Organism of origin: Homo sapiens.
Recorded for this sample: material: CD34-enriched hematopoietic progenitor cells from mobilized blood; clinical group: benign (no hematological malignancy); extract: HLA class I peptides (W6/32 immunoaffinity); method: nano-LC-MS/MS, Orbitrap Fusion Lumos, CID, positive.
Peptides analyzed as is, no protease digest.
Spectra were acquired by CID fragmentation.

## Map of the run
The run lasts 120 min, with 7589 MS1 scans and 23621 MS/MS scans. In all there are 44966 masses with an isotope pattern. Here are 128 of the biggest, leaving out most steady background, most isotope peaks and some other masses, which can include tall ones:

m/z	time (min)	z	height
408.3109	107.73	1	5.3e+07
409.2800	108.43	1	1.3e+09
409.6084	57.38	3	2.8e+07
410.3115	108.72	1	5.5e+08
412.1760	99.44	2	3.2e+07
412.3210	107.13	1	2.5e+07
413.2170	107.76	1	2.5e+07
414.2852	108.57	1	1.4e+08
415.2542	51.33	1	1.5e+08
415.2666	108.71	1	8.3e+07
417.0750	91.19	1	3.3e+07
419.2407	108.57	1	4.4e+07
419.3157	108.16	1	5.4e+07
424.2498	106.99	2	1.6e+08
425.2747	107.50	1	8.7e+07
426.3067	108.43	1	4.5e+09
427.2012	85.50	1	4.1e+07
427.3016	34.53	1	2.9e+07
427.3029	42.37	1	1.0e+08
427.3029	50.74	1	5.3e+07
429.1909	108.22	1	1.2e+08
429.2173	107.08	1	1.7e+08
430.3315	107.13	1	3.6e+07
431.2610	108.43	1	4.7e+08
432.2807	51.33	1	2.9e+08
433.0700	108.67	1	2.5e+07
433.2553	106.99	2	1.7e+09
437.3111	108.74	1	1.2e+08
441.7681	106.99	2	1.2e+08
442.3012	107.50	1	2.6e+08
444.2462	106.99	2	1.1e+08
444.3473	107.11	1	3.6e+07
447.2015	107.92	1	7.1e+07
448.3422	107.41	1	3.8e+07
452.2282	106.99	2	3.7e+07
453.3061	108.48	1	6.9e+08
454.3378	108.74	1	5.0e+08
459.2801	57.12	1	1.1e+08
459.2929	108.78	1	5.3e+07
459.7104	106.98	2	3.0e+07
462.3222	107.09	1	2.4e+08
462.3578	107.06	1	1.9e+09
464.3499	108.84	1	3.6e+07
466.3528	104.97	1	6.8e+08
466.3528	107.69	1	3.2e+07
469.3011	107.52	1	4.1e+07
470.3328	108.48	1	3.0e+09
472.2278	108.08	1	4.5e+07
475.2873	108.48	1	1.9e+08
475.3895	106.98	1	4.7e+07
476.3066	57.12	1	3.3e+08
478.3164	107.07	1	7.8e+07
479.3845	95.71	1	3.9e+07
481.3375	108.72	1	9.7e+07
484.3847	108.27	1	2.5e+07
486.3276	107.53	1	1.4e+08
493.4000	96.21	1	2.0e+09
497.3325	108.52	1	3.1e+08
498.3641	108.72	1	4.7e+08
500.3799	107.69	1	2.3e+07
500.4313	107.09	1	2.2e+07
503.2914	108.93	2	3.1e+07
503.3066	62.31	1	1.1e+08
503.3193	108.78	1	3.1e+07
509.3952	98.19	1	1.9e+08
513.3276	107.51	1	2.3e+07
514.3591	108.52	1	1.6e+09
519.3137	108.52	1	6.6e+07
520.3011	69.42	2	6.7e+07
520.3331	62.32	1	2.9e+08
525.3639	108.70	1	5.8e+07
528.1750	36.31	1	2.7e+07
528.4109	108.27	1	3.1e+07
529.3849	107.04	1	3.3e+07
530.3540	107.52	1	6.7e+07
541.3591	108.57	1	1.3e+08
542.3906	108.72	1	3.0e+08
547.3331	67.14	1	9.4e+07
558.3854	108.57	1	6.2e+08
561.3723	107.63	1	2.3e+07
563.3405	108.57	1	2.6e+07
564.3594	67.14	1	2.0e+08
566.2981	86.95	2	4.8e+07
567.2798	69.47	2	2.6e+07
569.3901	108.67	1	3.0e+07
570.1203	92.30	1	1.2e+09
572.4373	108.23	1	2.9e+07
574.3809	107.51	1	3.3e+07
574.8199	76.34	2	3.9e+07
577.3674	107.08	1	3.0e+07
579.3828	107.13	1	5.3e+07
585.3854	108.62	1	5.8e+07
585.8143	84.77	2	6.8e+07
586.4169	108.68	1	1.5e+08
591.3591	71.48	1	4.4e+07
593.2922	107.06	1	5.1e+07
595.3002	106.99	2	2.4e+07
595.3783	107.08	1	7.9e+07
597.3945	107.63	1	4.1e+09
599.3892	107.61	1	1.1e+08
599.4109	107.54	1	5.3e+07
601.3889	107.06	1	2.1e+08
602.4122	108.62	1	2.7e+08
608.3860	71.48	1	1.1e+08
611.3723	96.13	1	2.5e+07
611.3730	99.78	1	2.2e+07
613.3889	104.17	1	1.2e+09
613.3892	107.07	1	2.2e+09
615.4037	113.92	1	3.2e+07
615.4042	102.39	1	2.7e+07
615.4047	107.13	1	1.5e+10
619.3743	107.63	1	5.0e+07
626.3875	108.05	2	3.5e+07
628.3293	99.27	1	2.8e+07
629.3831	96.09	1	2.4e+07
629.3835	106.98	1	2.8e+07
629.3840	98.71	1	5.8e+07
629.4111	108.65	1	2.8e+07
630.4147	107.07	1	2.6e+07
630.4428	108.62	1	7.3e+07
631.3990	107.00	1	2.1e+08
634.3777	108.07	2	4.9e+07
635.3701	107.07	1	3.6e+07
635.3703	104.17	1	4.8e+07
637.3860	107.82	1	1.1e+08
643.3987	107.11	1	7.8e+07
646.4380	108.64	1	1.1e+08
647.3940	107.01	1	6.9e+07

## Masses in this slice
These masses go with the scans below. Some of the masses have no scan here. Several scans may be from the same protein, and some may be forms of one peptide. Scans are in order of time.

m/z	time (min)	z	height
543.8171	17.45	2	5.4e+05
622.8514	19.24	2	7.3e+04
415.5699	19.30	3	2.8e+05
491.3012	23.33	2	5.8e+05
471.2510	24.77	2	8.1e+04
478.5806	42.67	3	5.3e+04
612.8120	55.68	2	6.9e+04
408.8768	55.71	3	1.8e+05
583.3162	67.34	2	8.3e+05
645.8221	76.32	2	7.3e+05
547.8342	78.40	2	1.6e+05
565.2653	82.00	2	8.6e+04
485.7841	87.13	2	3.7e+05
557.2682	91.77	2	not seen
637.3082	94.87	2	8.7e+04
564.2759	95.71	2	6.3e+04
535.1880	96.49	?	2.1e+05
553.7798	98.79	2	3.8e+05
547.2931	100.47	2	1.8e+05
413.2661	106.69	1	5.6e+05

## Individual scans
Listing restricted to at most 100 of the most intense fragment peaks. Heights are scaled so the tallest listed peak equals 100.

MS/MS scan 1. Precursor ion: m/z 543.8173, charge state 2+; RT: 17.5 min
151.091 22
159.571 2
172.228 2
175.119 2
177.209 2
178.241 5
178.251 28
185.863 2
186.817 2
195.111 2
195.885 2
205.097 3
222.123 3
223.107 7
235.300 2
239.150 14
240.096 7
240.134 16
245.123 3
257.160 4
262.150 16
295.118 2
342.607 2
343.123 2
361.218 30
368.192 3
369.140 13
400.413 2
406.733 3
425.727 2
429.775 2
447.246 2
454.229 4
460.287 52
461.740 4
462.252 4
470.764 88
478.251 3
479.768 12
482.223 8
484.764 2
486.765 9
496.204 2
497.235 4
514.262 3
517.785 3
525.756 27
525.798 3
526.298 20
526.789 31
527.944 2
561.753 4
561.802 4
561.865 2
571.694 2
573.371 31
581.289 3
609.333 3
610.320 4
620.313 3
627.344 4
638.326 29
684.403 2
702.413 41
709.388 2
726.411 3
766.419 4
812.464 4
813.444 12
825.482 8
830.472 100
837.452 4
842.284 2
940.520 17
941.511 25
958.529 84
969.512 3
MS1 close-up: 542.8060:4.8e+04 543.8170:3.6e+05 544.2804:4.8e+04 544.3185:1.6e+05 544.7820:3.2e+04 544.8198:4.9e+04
Interpretation: KQQEIVVSR [99%]
Source protein: Splicing factor 3B subunit 3 (SF3B3, Q15393)
Fragment matches: 175.119 [y1], 239.150 [b2-H2O], 240.134 [b2-NH3], 245.123 [y2-NH3], 257.160 [b2], 262.150 [y2], 361.218 [y3], 368.192 [b3-NH3], 406.733 [y7-H2O(2+)], 460.287 [y4], 470.764 [y8-H2O(2+)], 479.768 [y8(2+)], 497.235 [b4-NH3], 514.262 [b4], 573.371 [y5], 609.333 [b5-H2O], 610.320 [b5-NH3], 627.344 [b5], 684.403 [y6-H2O], 702.413 [y6], 709.388 [b6-NH3], 726.411 [b6], 812.464 [y7-H2O], 813.444 [y7-NH3], 825.482 [b7], 830.472 [y7], 940.520 [y8-H2O], 941.511 [y8-NH3], 958.529 [y8]

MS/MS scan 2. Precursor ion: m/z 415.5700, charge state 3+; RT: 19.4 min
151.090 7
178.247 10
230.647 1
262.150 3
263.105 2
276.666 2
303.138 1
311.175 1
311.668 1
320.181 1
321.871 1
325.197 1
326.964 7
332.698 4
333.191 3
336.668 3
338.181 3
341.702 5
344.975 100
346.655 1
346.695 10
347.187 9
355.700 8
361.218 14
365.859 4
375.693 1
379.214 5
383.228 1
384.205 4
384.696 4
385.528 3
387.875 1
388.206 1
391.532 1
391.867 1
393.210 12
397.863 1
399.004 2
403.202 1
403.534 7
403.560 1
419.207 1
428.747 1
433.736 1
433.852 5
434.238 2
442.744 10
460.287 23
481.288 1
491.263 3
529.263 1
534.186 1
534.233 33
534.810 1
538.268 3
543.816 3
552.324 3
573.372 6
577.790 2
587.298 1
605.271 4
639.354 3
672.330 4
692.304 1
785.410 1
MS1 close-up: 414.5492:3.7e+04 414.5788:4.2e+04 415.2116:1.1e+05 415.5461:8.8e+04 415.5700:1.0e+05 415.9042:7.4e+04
Relative to scan 1, this peptide measures about 158.07 Da heavier. The peaks in common include that scan's y2, y3, y4 and y5. Shifted by that mass: that scan's b4 to 672.330 (b6 here), b5 to 785.410 (b7 here).
Interpretation: GTKQQEIVVSR [99%]
Source protein: Splicing factor 3B subunit 3 (SF3B3, Q15393)
Fragment matches: 230.647 [y4(2+)], 262.150 [y2], 320.181 [y8(3+)], 336.668 [b6(2+)], 361.218 [y3], 384.205 [b7-H2O(2+)], 384.696 [b7-NH3(2+)], 393.210 [b7(2+)], 433.736 [b8-H2O(2+)], 442.744 [b8(2+)], 460.287 [y4], 534.810 [y9-H2O(2+)], 543.816 [y9(2+)], 573.372 [y5], 672.330 [b6], 785.410 [b7]

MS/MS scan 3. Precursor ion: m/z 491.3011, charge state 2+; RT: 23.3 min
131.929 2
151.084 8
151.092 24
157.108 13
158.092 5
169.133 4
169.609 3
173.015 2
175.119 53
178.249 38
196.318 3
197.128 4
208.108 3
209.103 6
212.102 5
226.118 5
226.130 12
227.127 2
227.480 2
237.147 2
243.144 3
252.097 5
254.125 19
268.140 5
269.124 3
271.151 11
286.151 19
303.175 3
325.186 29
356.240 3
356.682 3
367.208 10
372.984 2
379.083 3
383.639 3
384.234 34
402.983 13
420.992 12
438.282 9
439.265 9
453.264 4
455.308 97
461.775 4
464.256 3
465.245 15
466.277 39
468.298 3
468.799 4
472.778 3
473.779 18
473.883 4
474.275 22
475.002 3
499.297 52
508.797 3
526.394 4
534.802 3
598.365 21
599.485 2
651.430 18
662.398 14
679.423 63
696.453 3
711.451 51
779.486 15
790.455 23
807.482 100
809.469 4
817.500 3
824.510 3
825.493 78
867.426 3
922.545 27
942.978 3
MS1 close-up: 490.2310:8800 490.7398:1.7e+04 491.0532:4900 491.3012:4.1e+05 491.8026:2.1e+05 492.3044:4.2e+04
Interpretation: RNLVPVQR [95%]
Source protein: Nuclear autoantigen Sp-100 (SP100, P23497) (or a close relative)
Fragment matches: 157.108 [y1-H2O], 158.092 [y1-NH3], 169.133 [internal VP-CO], 175.119 [y1], 197.128 [internal VP], 254.125 [b2-NH3], 271.151 [b2], 286.151 [y2-NH3], 303.175 [y2], 325.186 [internal PVQ], 356.240 [a3], 367.208 [b3-NH3], 384.234 [b3], 466.277 [b4-NH3], 499.297 [y4], 598.365 [y5], 651.430 [a6], 662.398 [b6-NH3], 679.423 [b6], 711.451 [y6], 779.486 [a7], 790.455 [b7-NH3], 807.482 [b7], 825.493 [y7]

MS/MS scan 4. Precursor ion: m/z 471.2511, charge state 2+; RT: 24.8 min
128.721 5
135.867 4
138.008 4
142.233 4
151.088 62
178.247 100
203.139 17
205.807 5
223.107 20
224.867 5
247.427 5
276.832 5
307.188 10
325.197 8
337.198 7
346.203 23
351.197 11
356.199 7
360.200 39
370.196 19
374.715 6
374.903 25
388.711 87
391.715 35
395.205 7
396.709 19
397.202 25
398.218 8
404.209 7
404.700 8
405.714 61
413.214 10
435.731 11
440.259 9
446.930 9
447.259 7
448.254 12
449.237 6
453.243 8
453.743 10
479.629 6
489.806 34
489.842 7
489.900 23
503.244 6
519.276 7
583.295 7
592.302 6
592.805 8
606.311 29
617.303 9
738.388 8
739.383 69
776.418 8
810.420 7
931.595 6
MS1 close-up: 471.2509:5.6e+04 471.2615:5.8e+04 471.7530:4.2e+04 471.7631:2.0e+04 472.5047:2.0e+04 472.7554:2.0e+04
Interpretation: APRHGSLGF [99%]
Source protein: Large ribosomal subunit protein uL3 (RPL3, P39023)
Fragment matches: 151.088 [b2-H2O], 223.107 [y2], 307.188 [b3-H2O], 325.197 [b3], 351.197 [b7-H2O(2+)], 360.200 [b7(2+)], 388.711 [b8(2+)], 395.205 [internal HGSL], 435.731 [y8(2+)], 519.276 [b5], 606.311 [b6], 617.303 [y6], 776.418 [b8]

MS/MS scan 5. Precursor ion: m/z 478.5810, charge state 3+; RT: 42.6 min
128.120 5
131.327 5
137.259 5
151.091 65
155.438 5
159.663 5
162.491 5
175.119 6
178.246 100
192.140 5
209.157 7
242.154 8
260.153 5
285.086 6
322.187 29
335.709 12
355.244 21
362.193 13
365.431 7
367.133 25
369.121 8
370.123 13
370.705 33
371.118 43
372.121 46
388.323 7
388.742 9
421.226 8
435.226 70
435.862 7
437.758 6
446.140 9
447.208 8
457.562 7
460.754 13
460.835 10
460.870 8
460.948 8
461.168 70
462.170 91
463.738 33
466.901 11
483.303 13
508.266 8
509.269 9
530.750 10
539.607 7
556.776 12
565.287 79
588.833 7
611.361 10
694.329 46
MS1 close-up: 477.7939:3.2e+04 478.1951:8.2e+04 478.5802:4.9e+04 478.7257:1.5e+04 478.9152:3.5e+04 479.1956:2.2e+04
Interpretation: RVVQQEEGWFR [99%]
Source protein: Ras GTPase-activating protein 4 (RASA4, O43374) (or a close relative)
Fragment matches: 175.119 [y1], 242.154 [b4(2+)], 322.187 [y2], 355.244 [b3], 362.193 [b6-NH3(2+)], 370.705 [b6(2+)], 435.226 [b7(2+)], 463.738 [b8(2+)], 483.303 [b4], 508.266 [y3], 556.776 [b9(2+)], 565.287 [y4], 611.361 [b5], 694.329 [y5]

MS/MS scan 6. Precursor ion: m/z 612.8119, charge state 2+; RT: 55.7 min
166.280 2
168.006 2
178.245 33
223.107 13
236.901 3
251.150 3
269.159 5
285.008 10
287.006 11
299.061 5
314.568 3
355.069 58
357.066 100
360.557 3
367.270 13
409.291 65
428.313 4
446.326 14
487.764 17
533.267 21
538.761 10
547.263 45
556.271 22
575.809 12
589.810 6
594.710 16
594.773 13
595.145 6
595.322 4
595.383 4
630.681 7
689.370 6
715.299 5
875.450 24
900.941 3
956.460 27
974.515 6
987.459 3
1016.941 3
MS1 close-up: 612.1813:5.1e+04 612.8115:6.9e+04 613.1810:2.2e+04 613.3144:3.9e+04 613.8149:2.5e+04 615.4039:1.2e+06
Interpretation: SYVWRTYHL [99%]
Source protein: U11/U12 small nuclear ribonucleoprotein 25 kDa protein (SNRNP25, Q9BV90)
Fragment matches: 223.107 [a2], 251.150 [y2-H2O], 269.159 [y2], 487.764 [y7(2+)], 533.267 [y4], 547.263 [b8(2+)], 689.370 [y5], 875.450 [y6], 956.460 [b7], 974.515 [y7]

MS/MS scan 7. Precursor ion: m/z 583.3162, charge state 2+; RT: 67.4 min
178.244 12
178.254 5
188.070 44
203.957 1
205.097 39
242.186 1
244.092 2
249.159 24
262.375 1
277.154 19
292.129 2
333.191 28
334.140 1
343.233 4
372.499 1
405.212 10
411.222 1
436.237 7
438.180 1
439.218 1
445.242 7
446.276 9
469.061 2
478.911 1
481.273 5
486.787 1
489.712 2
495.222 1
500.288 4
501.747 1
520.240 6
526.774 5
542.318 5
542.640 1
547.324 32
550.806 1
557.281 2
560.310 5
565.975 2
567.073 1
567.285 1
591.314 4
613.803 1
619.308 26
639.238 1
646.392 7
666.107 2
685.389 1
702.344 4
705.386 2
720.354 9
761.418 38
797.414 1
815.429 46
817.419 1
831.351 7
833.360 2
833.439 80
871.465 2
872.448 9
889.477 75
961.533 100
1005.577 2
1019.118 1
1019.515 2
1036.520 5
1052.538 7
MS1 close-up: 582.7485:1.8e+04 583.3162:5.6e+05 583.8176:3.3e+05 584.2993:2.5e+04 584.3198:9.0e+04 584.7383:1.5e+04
Interpretation: IYQDVTLKW [99%]
Source protein: Protein PTHB1 (BBS9, Q3SYG4)
Fragment matches: 205.097 [y1], 242.186 [internal LK], 244.092 [internal QD], 249.159 [a2], 277.154 [b2], 292.129 [internal YQ], 333.191 [y2], 343.233 [internal TLK], 405.212 [b3], 436.237 [y7-H2O(2+)], 445.242 [y7(2+)], 446.276 [y3], 481.273 [b8(2+)], 520.240 [b4], 526.774 [y8(2+)], 547.324 [y4], 591.314 [a5], 619.308 [b5], 646.392 [y5], 702.344 [b6-H2O], 720.354 [b6], 761.418 [y6], 815.429 [b7-H2O], 833.439 [b7], 871.465 [y7-H2O], 872.448 [y7-NH3], 889.477 [y7], 961.533 [b8], 1052.538 [y8]

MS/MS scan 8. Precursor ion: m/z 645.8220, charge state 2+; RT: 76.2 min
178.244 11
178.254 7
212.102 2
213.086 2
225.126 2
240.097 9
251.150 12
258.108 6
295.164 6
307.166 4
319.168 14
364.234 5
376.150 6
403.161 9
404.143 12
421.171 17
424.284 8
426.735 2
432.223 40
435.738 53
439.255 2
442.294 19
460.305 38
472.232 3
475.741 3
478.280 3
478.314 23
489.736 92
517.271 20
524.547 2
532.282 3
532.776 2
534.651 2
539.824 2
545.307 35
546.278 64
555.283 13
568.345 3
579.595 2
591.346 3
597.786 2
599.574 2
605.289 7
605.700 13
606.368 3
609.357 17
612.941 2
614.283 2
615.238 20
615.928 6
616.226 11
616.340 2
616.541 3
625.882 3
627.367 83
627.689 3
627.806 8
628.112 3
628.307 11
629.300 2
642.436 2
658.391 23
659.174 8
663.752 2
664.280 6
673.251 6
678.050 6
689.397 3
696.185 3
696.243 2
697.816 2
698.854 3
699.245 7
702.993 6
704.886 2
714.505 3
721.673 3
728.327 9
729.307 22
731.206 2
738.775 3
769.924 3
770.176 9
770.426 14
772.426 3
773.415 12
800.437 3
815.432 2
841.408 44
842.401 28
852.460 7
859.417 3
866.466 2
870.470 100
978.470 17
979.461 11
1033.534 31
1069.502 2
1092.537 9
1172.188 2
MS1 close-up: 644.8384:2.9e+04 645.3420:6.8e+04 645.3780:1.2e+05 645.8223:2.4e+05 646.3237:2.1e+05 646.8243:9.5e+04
Interpretation: QEYPDLIHIY [99%]
Source protein: Nuclear autoantigen Sp-100 (SP100, P23497) (or a close relative)
Fragment matches: 213.086 [internal PD], 240.097 [b2-H2O], 251.150 [internal IH], 258.108 [b2], 295.164 [y2], 364.234 [internal LIH], 376.150 [internal YPD], 403.161 [b3-H2O], 404.143 [b3-NH3], 421.171 [b3], 426.735 [y7-H2O(2+)], 432.223 [y3], 435.738 [y7(2+)], 439.255 [internal PDLI], 489.736 [b8-H2O(2+)], 517.271 [y8(2+)], 545.307 [y4], 546.278 [b9-H2O(2+)], 555.283 [b9(2+)], 615.238 [b5-H2O], 616.226 [b5-NH3], 658.391 [y5], 689.397 [internal PDLIHI], 728.327 [b6-H2O], 729.307 [b6-NH3], 773.415 [y6], 841.408 [b7-H2O], 852.460 [y7-H2O], 859.417 [b7], 870.470 [y7], 978.470 [b8-H2O], 1033.534 [y8], 1092.537 [b9-NH3]

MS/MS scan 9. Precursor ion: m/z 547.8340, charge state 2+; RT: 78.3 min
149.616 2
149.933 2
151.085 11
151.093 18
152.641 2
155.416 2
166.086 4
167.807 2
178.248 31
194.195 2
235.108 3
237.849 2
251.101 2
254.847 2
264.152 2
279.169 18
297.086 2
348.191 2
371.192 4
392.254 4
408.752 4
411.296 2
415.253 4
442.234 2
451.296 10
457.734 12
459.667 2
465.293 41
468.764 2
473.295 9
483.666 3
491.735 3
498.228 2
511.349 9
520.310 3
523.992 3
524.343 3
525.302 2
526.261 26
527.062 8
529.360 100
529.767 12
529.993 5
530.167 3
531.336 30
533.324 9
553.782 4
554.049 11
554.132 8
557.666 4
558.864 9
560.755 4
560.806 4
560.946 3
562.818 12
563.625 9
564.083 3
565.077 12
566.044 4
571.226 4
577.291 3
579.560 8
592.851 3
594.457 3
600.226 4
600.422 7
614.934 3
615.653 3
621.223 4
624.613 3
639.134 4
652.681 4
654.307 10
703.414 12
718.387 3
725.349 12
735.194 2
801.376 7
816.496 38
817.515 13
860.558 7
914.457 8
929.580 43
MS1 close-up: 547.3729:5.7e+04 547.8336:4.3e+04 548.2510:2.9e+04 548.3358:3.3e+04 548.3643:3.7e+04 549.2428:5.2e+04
Interpretation: AYLKQVLLF [99%]
Source protein: Phosphatidylinositide phosphatase SAC2 (INPP5F, Q9Y2H2)
Fragment matches: 166.086 [y1], 235.108 [b2], 279.169 [y2], 348.191 [b3], 392.254 [y3], 408.752 [b7(2+)], 465.293 [b8(2+)], 703.414 [b6], 816.496 [b7], 860.558 [y7], 929.580 [b8]

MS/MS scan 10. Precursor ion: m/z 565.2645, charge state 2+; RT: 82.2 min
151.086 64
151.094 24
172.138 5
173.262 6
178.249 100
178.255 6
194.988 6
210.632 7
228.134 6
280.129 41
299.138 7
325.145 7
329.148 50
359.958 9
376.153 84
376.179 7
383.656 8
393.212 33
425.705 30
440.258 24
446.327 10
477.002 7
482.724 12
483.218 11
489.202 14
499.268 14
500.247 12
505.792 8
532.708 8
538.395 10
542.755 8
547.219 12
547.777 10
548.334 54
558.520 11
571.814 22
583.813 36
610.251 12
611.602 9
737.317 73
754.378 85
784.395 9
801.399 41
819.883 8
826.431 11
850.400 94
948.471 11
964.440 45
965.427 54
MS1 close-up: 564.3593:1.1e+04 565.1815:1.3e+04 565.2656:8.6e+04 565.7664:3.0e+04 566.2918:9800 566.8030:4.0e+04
Interpretation: M(ox)EVPTYLNF [99%]
Source protein: Lysosomal-associated transmembrane protein 5 (LAPTM5, Q13571)
Fragment matches: 280.129 [y2], 376.153 [b3], 393.212 [y3], 737.317 [b6], 754.378 [y6], 850.400 [b7], 964.440 [b8]

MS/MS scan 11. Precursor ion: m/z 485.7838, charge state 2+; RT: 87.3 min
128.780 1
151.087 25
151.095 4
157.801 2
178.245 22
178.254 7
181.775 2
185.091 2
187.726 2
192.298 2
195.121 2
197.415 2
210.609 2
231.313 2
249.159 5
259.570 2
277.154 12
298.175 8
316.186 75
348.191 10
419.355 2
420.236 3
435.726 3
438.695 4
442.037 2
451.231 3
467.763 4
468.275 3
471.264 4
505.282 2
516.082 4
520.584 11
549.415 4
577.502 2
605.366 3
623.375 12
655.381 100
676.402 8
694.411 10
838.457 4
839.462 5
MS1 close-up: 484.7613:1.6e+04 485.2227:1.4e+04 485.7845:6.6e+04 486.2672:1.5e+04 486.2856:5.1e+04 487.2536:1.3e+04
Interpretation: IYAPPLPSL [99%]
Source protein: A-kinase anchor protein 1, mitochondrial (AKAP1, Q92667)
Fragment matches: 185.091 [internal PS], 249.159 [a2], 277.154 [b2], 298.175 [y3-H2O], 316.186 [y3], 348.191 [b3], 605.366 [y6-H2O], 623.375 [y6], 655.381 [b6], 676.402 [y7-H2O], 694.411 [y7], 839.462 [b8]

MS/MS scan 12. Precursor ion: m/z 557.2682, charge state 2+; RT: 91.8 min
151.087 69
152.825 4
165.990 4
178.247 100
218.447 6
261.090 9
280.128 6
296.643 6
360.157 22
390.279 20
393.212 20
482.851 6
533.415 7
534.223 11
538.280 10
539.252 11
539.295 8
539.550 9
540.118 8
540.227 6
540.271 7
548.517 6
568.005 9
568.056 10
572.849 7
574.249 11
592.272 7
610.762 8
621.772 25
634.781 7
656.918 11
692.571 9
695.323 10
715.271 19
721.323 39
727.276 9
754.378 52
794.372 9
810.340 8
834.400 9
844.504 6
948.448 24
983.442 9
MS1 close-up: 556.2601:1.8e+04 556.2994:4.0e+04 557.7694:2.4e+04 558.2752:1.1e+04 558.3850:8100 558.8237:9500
Against scan 10, this peptide measures about 15.99 Da lighter. Shared peaks include scan 10's y2, y3 and y6. Shifted by that mass: scan 10's b3 to 360.157, b6 to 721.323, b7 to 834.400, b8 to 948.448.
Interpretation: MEVPTYLNF [99%]
Source protein: Lysosomal-associated transmembrane protein 5 (LAPTM5, Q13571)
Fragment matches: 261.090 [b2], 280.128 [y2], 360.157 [b3], 393.212 [y3], 539.252 [y4-NH3], 721.323 [b6], 754.378 [y6], 834.400 [b7], 948.448 [b8]

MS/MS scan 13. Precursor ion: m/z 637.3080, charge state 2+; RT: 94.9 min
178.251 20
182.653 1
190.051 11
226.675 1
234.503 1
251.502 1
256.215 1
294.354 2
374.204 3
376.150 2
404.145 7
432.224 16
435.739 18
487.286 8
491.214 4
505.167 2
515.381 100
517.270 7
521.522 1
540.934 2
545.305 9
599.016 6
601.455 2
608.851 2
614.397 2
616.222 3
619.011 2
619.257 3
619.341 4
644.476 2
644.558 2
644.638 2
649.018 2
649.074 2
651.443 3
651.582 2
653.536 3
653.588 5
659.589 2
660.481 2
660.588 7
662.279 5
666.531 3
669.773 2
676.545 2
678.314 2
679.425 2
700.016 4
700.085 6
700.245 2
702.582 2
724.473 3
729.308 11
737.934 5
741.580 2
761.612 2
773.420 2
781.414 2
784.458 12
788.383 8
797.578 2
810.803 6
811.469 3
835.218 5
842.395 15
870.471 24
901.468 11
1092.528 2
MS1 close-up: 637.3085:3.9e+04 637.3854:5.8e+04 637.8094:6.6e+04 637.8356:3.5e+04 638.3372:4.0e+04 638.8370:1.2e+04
Against scan 8, the neutral mass is about 17.03 Da lighter. Recurring here: scan 8's y3, y4, y6, y7, y7(2+) and y8(2+). Shifted by that mass: that scan's b3 to 404.145, b7 to 842.395.
Interpretation: (pyro)-QEYPDLIHIY [99%]
Source protein: Nuclear autoantigen Sp-100 (SP100, P23497) (or a close relative)
Fragment matches: 376.150 [a3], 404.145 [b3], 432.224 [y3], 435.739 [y7(2+)], 517.270 [y8(2+)], 545.305 [y4], 616.222 [b5], 729.308 [b6], 773.420 [y6], 842.395 [b7], 870.471 [y7], 1092.528 [b9]
Likely interfering peptide: TEM(ox)LPSILNQL, 2+, precursor 637.84. Ions: 374.204 [y3], 487.286 [y4], 491.214 [b4], 784.458 [y7], 788.383 [b7], 901.468 [b8]

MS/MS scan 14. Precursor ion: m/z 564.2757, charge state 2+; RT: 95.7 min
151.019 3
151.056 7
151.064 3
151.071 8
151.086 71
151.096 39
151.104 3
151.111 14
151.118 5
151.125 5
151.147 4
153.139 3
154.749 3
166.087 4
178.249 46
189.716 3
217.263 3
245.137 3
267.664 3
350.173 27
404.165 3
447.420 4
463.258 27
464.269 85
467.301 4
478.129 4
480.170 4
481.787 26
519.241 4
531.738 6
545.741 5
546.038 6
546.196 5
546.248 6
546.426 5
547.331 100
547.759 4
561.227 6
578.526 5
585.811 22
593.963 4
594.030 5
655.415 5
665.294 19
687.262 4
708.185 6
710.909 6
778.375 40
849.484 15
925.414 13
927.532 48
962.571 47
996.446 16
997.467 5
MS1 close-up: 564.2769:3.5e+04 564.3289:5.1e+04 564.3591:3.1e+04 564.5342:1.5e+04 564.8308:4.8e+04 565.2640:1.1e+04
Interpretation: VYTDWIM(ox)AL [99%]
Source protein: Ral GTPase-activating protein subunit beta (RALGAPB, Q86X10)
Fragment matches: 350.173 [y3], 463.258 [y4], 665.294 [b5], 778.375 [b6], 925.414 [b7], 996.446 [b8]

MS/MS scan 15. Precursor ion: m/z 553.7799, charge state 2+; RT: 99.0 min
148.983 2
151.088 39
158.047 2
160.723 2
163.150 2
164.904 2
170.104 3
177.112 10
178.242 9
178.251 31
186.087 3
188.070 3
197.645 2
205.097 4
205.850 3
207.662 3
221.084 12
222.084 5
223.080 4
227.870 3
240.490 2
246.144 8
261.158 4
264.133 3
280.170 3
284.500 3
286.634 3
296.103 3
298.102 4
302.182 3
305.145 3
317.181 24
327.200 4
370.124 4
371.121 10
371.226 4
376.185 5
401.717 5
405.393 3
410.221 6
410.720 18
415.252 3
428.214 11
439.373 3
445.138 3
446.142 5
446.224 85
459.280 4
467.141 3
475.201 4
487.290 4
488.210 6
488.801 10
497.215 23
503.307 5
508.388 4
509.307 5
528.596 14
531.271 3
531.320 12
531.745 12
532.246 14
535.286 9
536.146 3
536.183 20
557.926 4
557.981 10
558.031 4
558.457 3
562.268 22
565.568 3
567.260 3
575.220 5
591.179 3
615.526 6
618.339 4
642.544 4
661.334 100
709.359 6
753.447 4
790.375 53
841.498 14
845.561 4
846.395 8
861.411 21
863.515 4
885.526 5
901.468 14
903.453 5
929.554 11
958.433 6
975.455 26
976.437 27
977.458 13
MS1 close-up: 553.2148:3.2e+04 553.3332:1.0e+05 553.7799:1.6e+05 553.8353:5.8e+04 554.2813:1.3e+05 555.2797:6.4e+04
Interpretation: IFDWVEANL [99%]
Source protein: Eukaryotic translation initiation factor 4 gamma 3 (EIF4G3, O43432)
Fragment matches: 186.087 [internal AN], 246.144 [y2], 261.158 [b2], 317.181 [y3], 376.185 [b3], 428.214 [y4-H2O], 446.224 [y4], 562.268 [b4], 661.334 [b5], 790.375 [b6], 846.395 [y7], 861.411 [b7], 958.433 [b8-NH3], 975.455 [b8], 976.437 [y8-NH3]

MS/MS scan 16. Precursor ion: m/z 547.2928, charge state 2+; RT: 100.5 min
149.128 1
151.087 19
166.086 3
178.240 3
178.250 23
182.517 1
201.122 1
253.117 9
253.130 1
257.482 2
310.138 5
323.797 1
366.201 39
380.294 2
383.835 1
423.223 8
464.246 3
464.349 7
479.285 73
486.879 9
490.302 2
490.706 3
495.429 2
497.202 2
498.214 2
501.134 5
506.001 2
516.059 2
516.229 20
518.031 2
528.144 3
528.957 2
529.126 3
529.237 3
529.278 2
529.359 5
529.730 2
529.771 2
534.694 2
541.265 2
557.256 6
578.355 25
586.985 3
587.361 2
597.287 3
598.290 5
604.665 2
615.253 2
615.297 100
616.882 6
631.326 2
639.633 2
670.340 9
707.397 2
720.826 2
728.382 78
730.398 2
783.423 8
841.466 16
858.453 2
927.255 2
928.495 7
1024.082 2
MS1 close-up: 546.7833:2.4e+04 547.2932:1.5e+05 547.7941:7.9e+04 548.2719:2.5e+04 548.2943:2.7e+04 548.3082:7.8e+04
Interpretation: GELSEVILSF [99%]
Source protein: EMILIN-1 (EMILIN1, Q9Y6C2)
Fragment matches: 166.086 [y1], 201.122 [internal LS], 253.117 [y2], 366.201 [y3], 479.285 [y4], 498.214 [b5-H2O], 516.229 [b5], 578.355 [y5], 597.287 [b6-H2O], 615.297 [b6], 707.397 [y6], 728.382 [b7], 841.466 [b8], 928.495 [b9]
Likely interfering peptide: AELDQLLSGF, 2+, precursor 546.78. Ions: 310.138 [y3], 423.223 [y4], 557.256 [b5], 670.340 [b6], 783.423 [b7]

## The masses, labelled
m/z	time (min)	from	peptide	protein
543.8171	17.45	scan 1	KQQEIVVSR	SF3B3
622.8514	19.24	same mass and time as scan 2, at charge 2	GTKQQEIVVSR	SF3B3
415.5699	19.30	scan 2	GTKQQEIVVSR	SF3B3
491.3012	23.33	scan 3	RNLVPVQR	SP100 (or a close relative)
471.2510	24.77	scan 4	APRHGSLGF	RPL3
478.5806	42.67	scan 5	RVVQQEEGWFR	RASA4 (or a close relative)
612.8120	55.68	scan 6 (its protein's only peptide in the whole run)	SYVWRTYHL	SNRNP25 (rests on one peptide)
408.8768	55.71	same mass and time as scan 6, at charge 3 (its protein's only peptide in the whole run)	SYVWRTYHL	SNRNP25 (rests on one peptide)
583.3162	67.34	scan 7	IYQDVTLKW	BBS9
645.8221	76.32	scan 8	QEYPDLIHIY	SP100 (or a close relative)
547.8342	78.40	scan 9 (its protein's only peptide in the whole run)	AYLKQVLLF	INPP5F (rests on one peptide)
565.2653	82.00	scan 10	M(ox)EVPTYLNF	LAPTM5
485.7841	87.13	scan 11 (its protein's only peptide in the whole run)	IYAPPLPSL	AKAP1 (rests on one peptide)
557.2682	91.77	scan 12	MEVPTYLNF	LAPTM5
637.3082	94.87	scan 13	(pyro)-QEYPDLIHIY	SP100 (or a close relative)
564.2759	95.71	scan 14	VYTDWIM(ox)AL	RALGAPB
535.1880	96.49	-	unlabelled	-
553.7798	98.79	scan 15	IFDWVEANL	EIF4G3
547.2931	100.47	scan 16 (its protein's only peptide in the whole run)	GELSEVILSF	EMILIN1 (rests on one peptide)
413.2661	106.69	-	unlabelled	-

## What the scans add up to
- Scans 1 and 2: 2 peptides of Splicing factor 3B subunit 3 (SF3B3, Q15393). These scans cover residues 24-34 of its 1217 residues.
- Scans 3, 8 and 13: 2 peptides of Nuclear autoantigen Sp-100 (SP100, P23497). These scans cover residues 97-104 and 132-141 of its 879 residues. Each could also come from a close relative.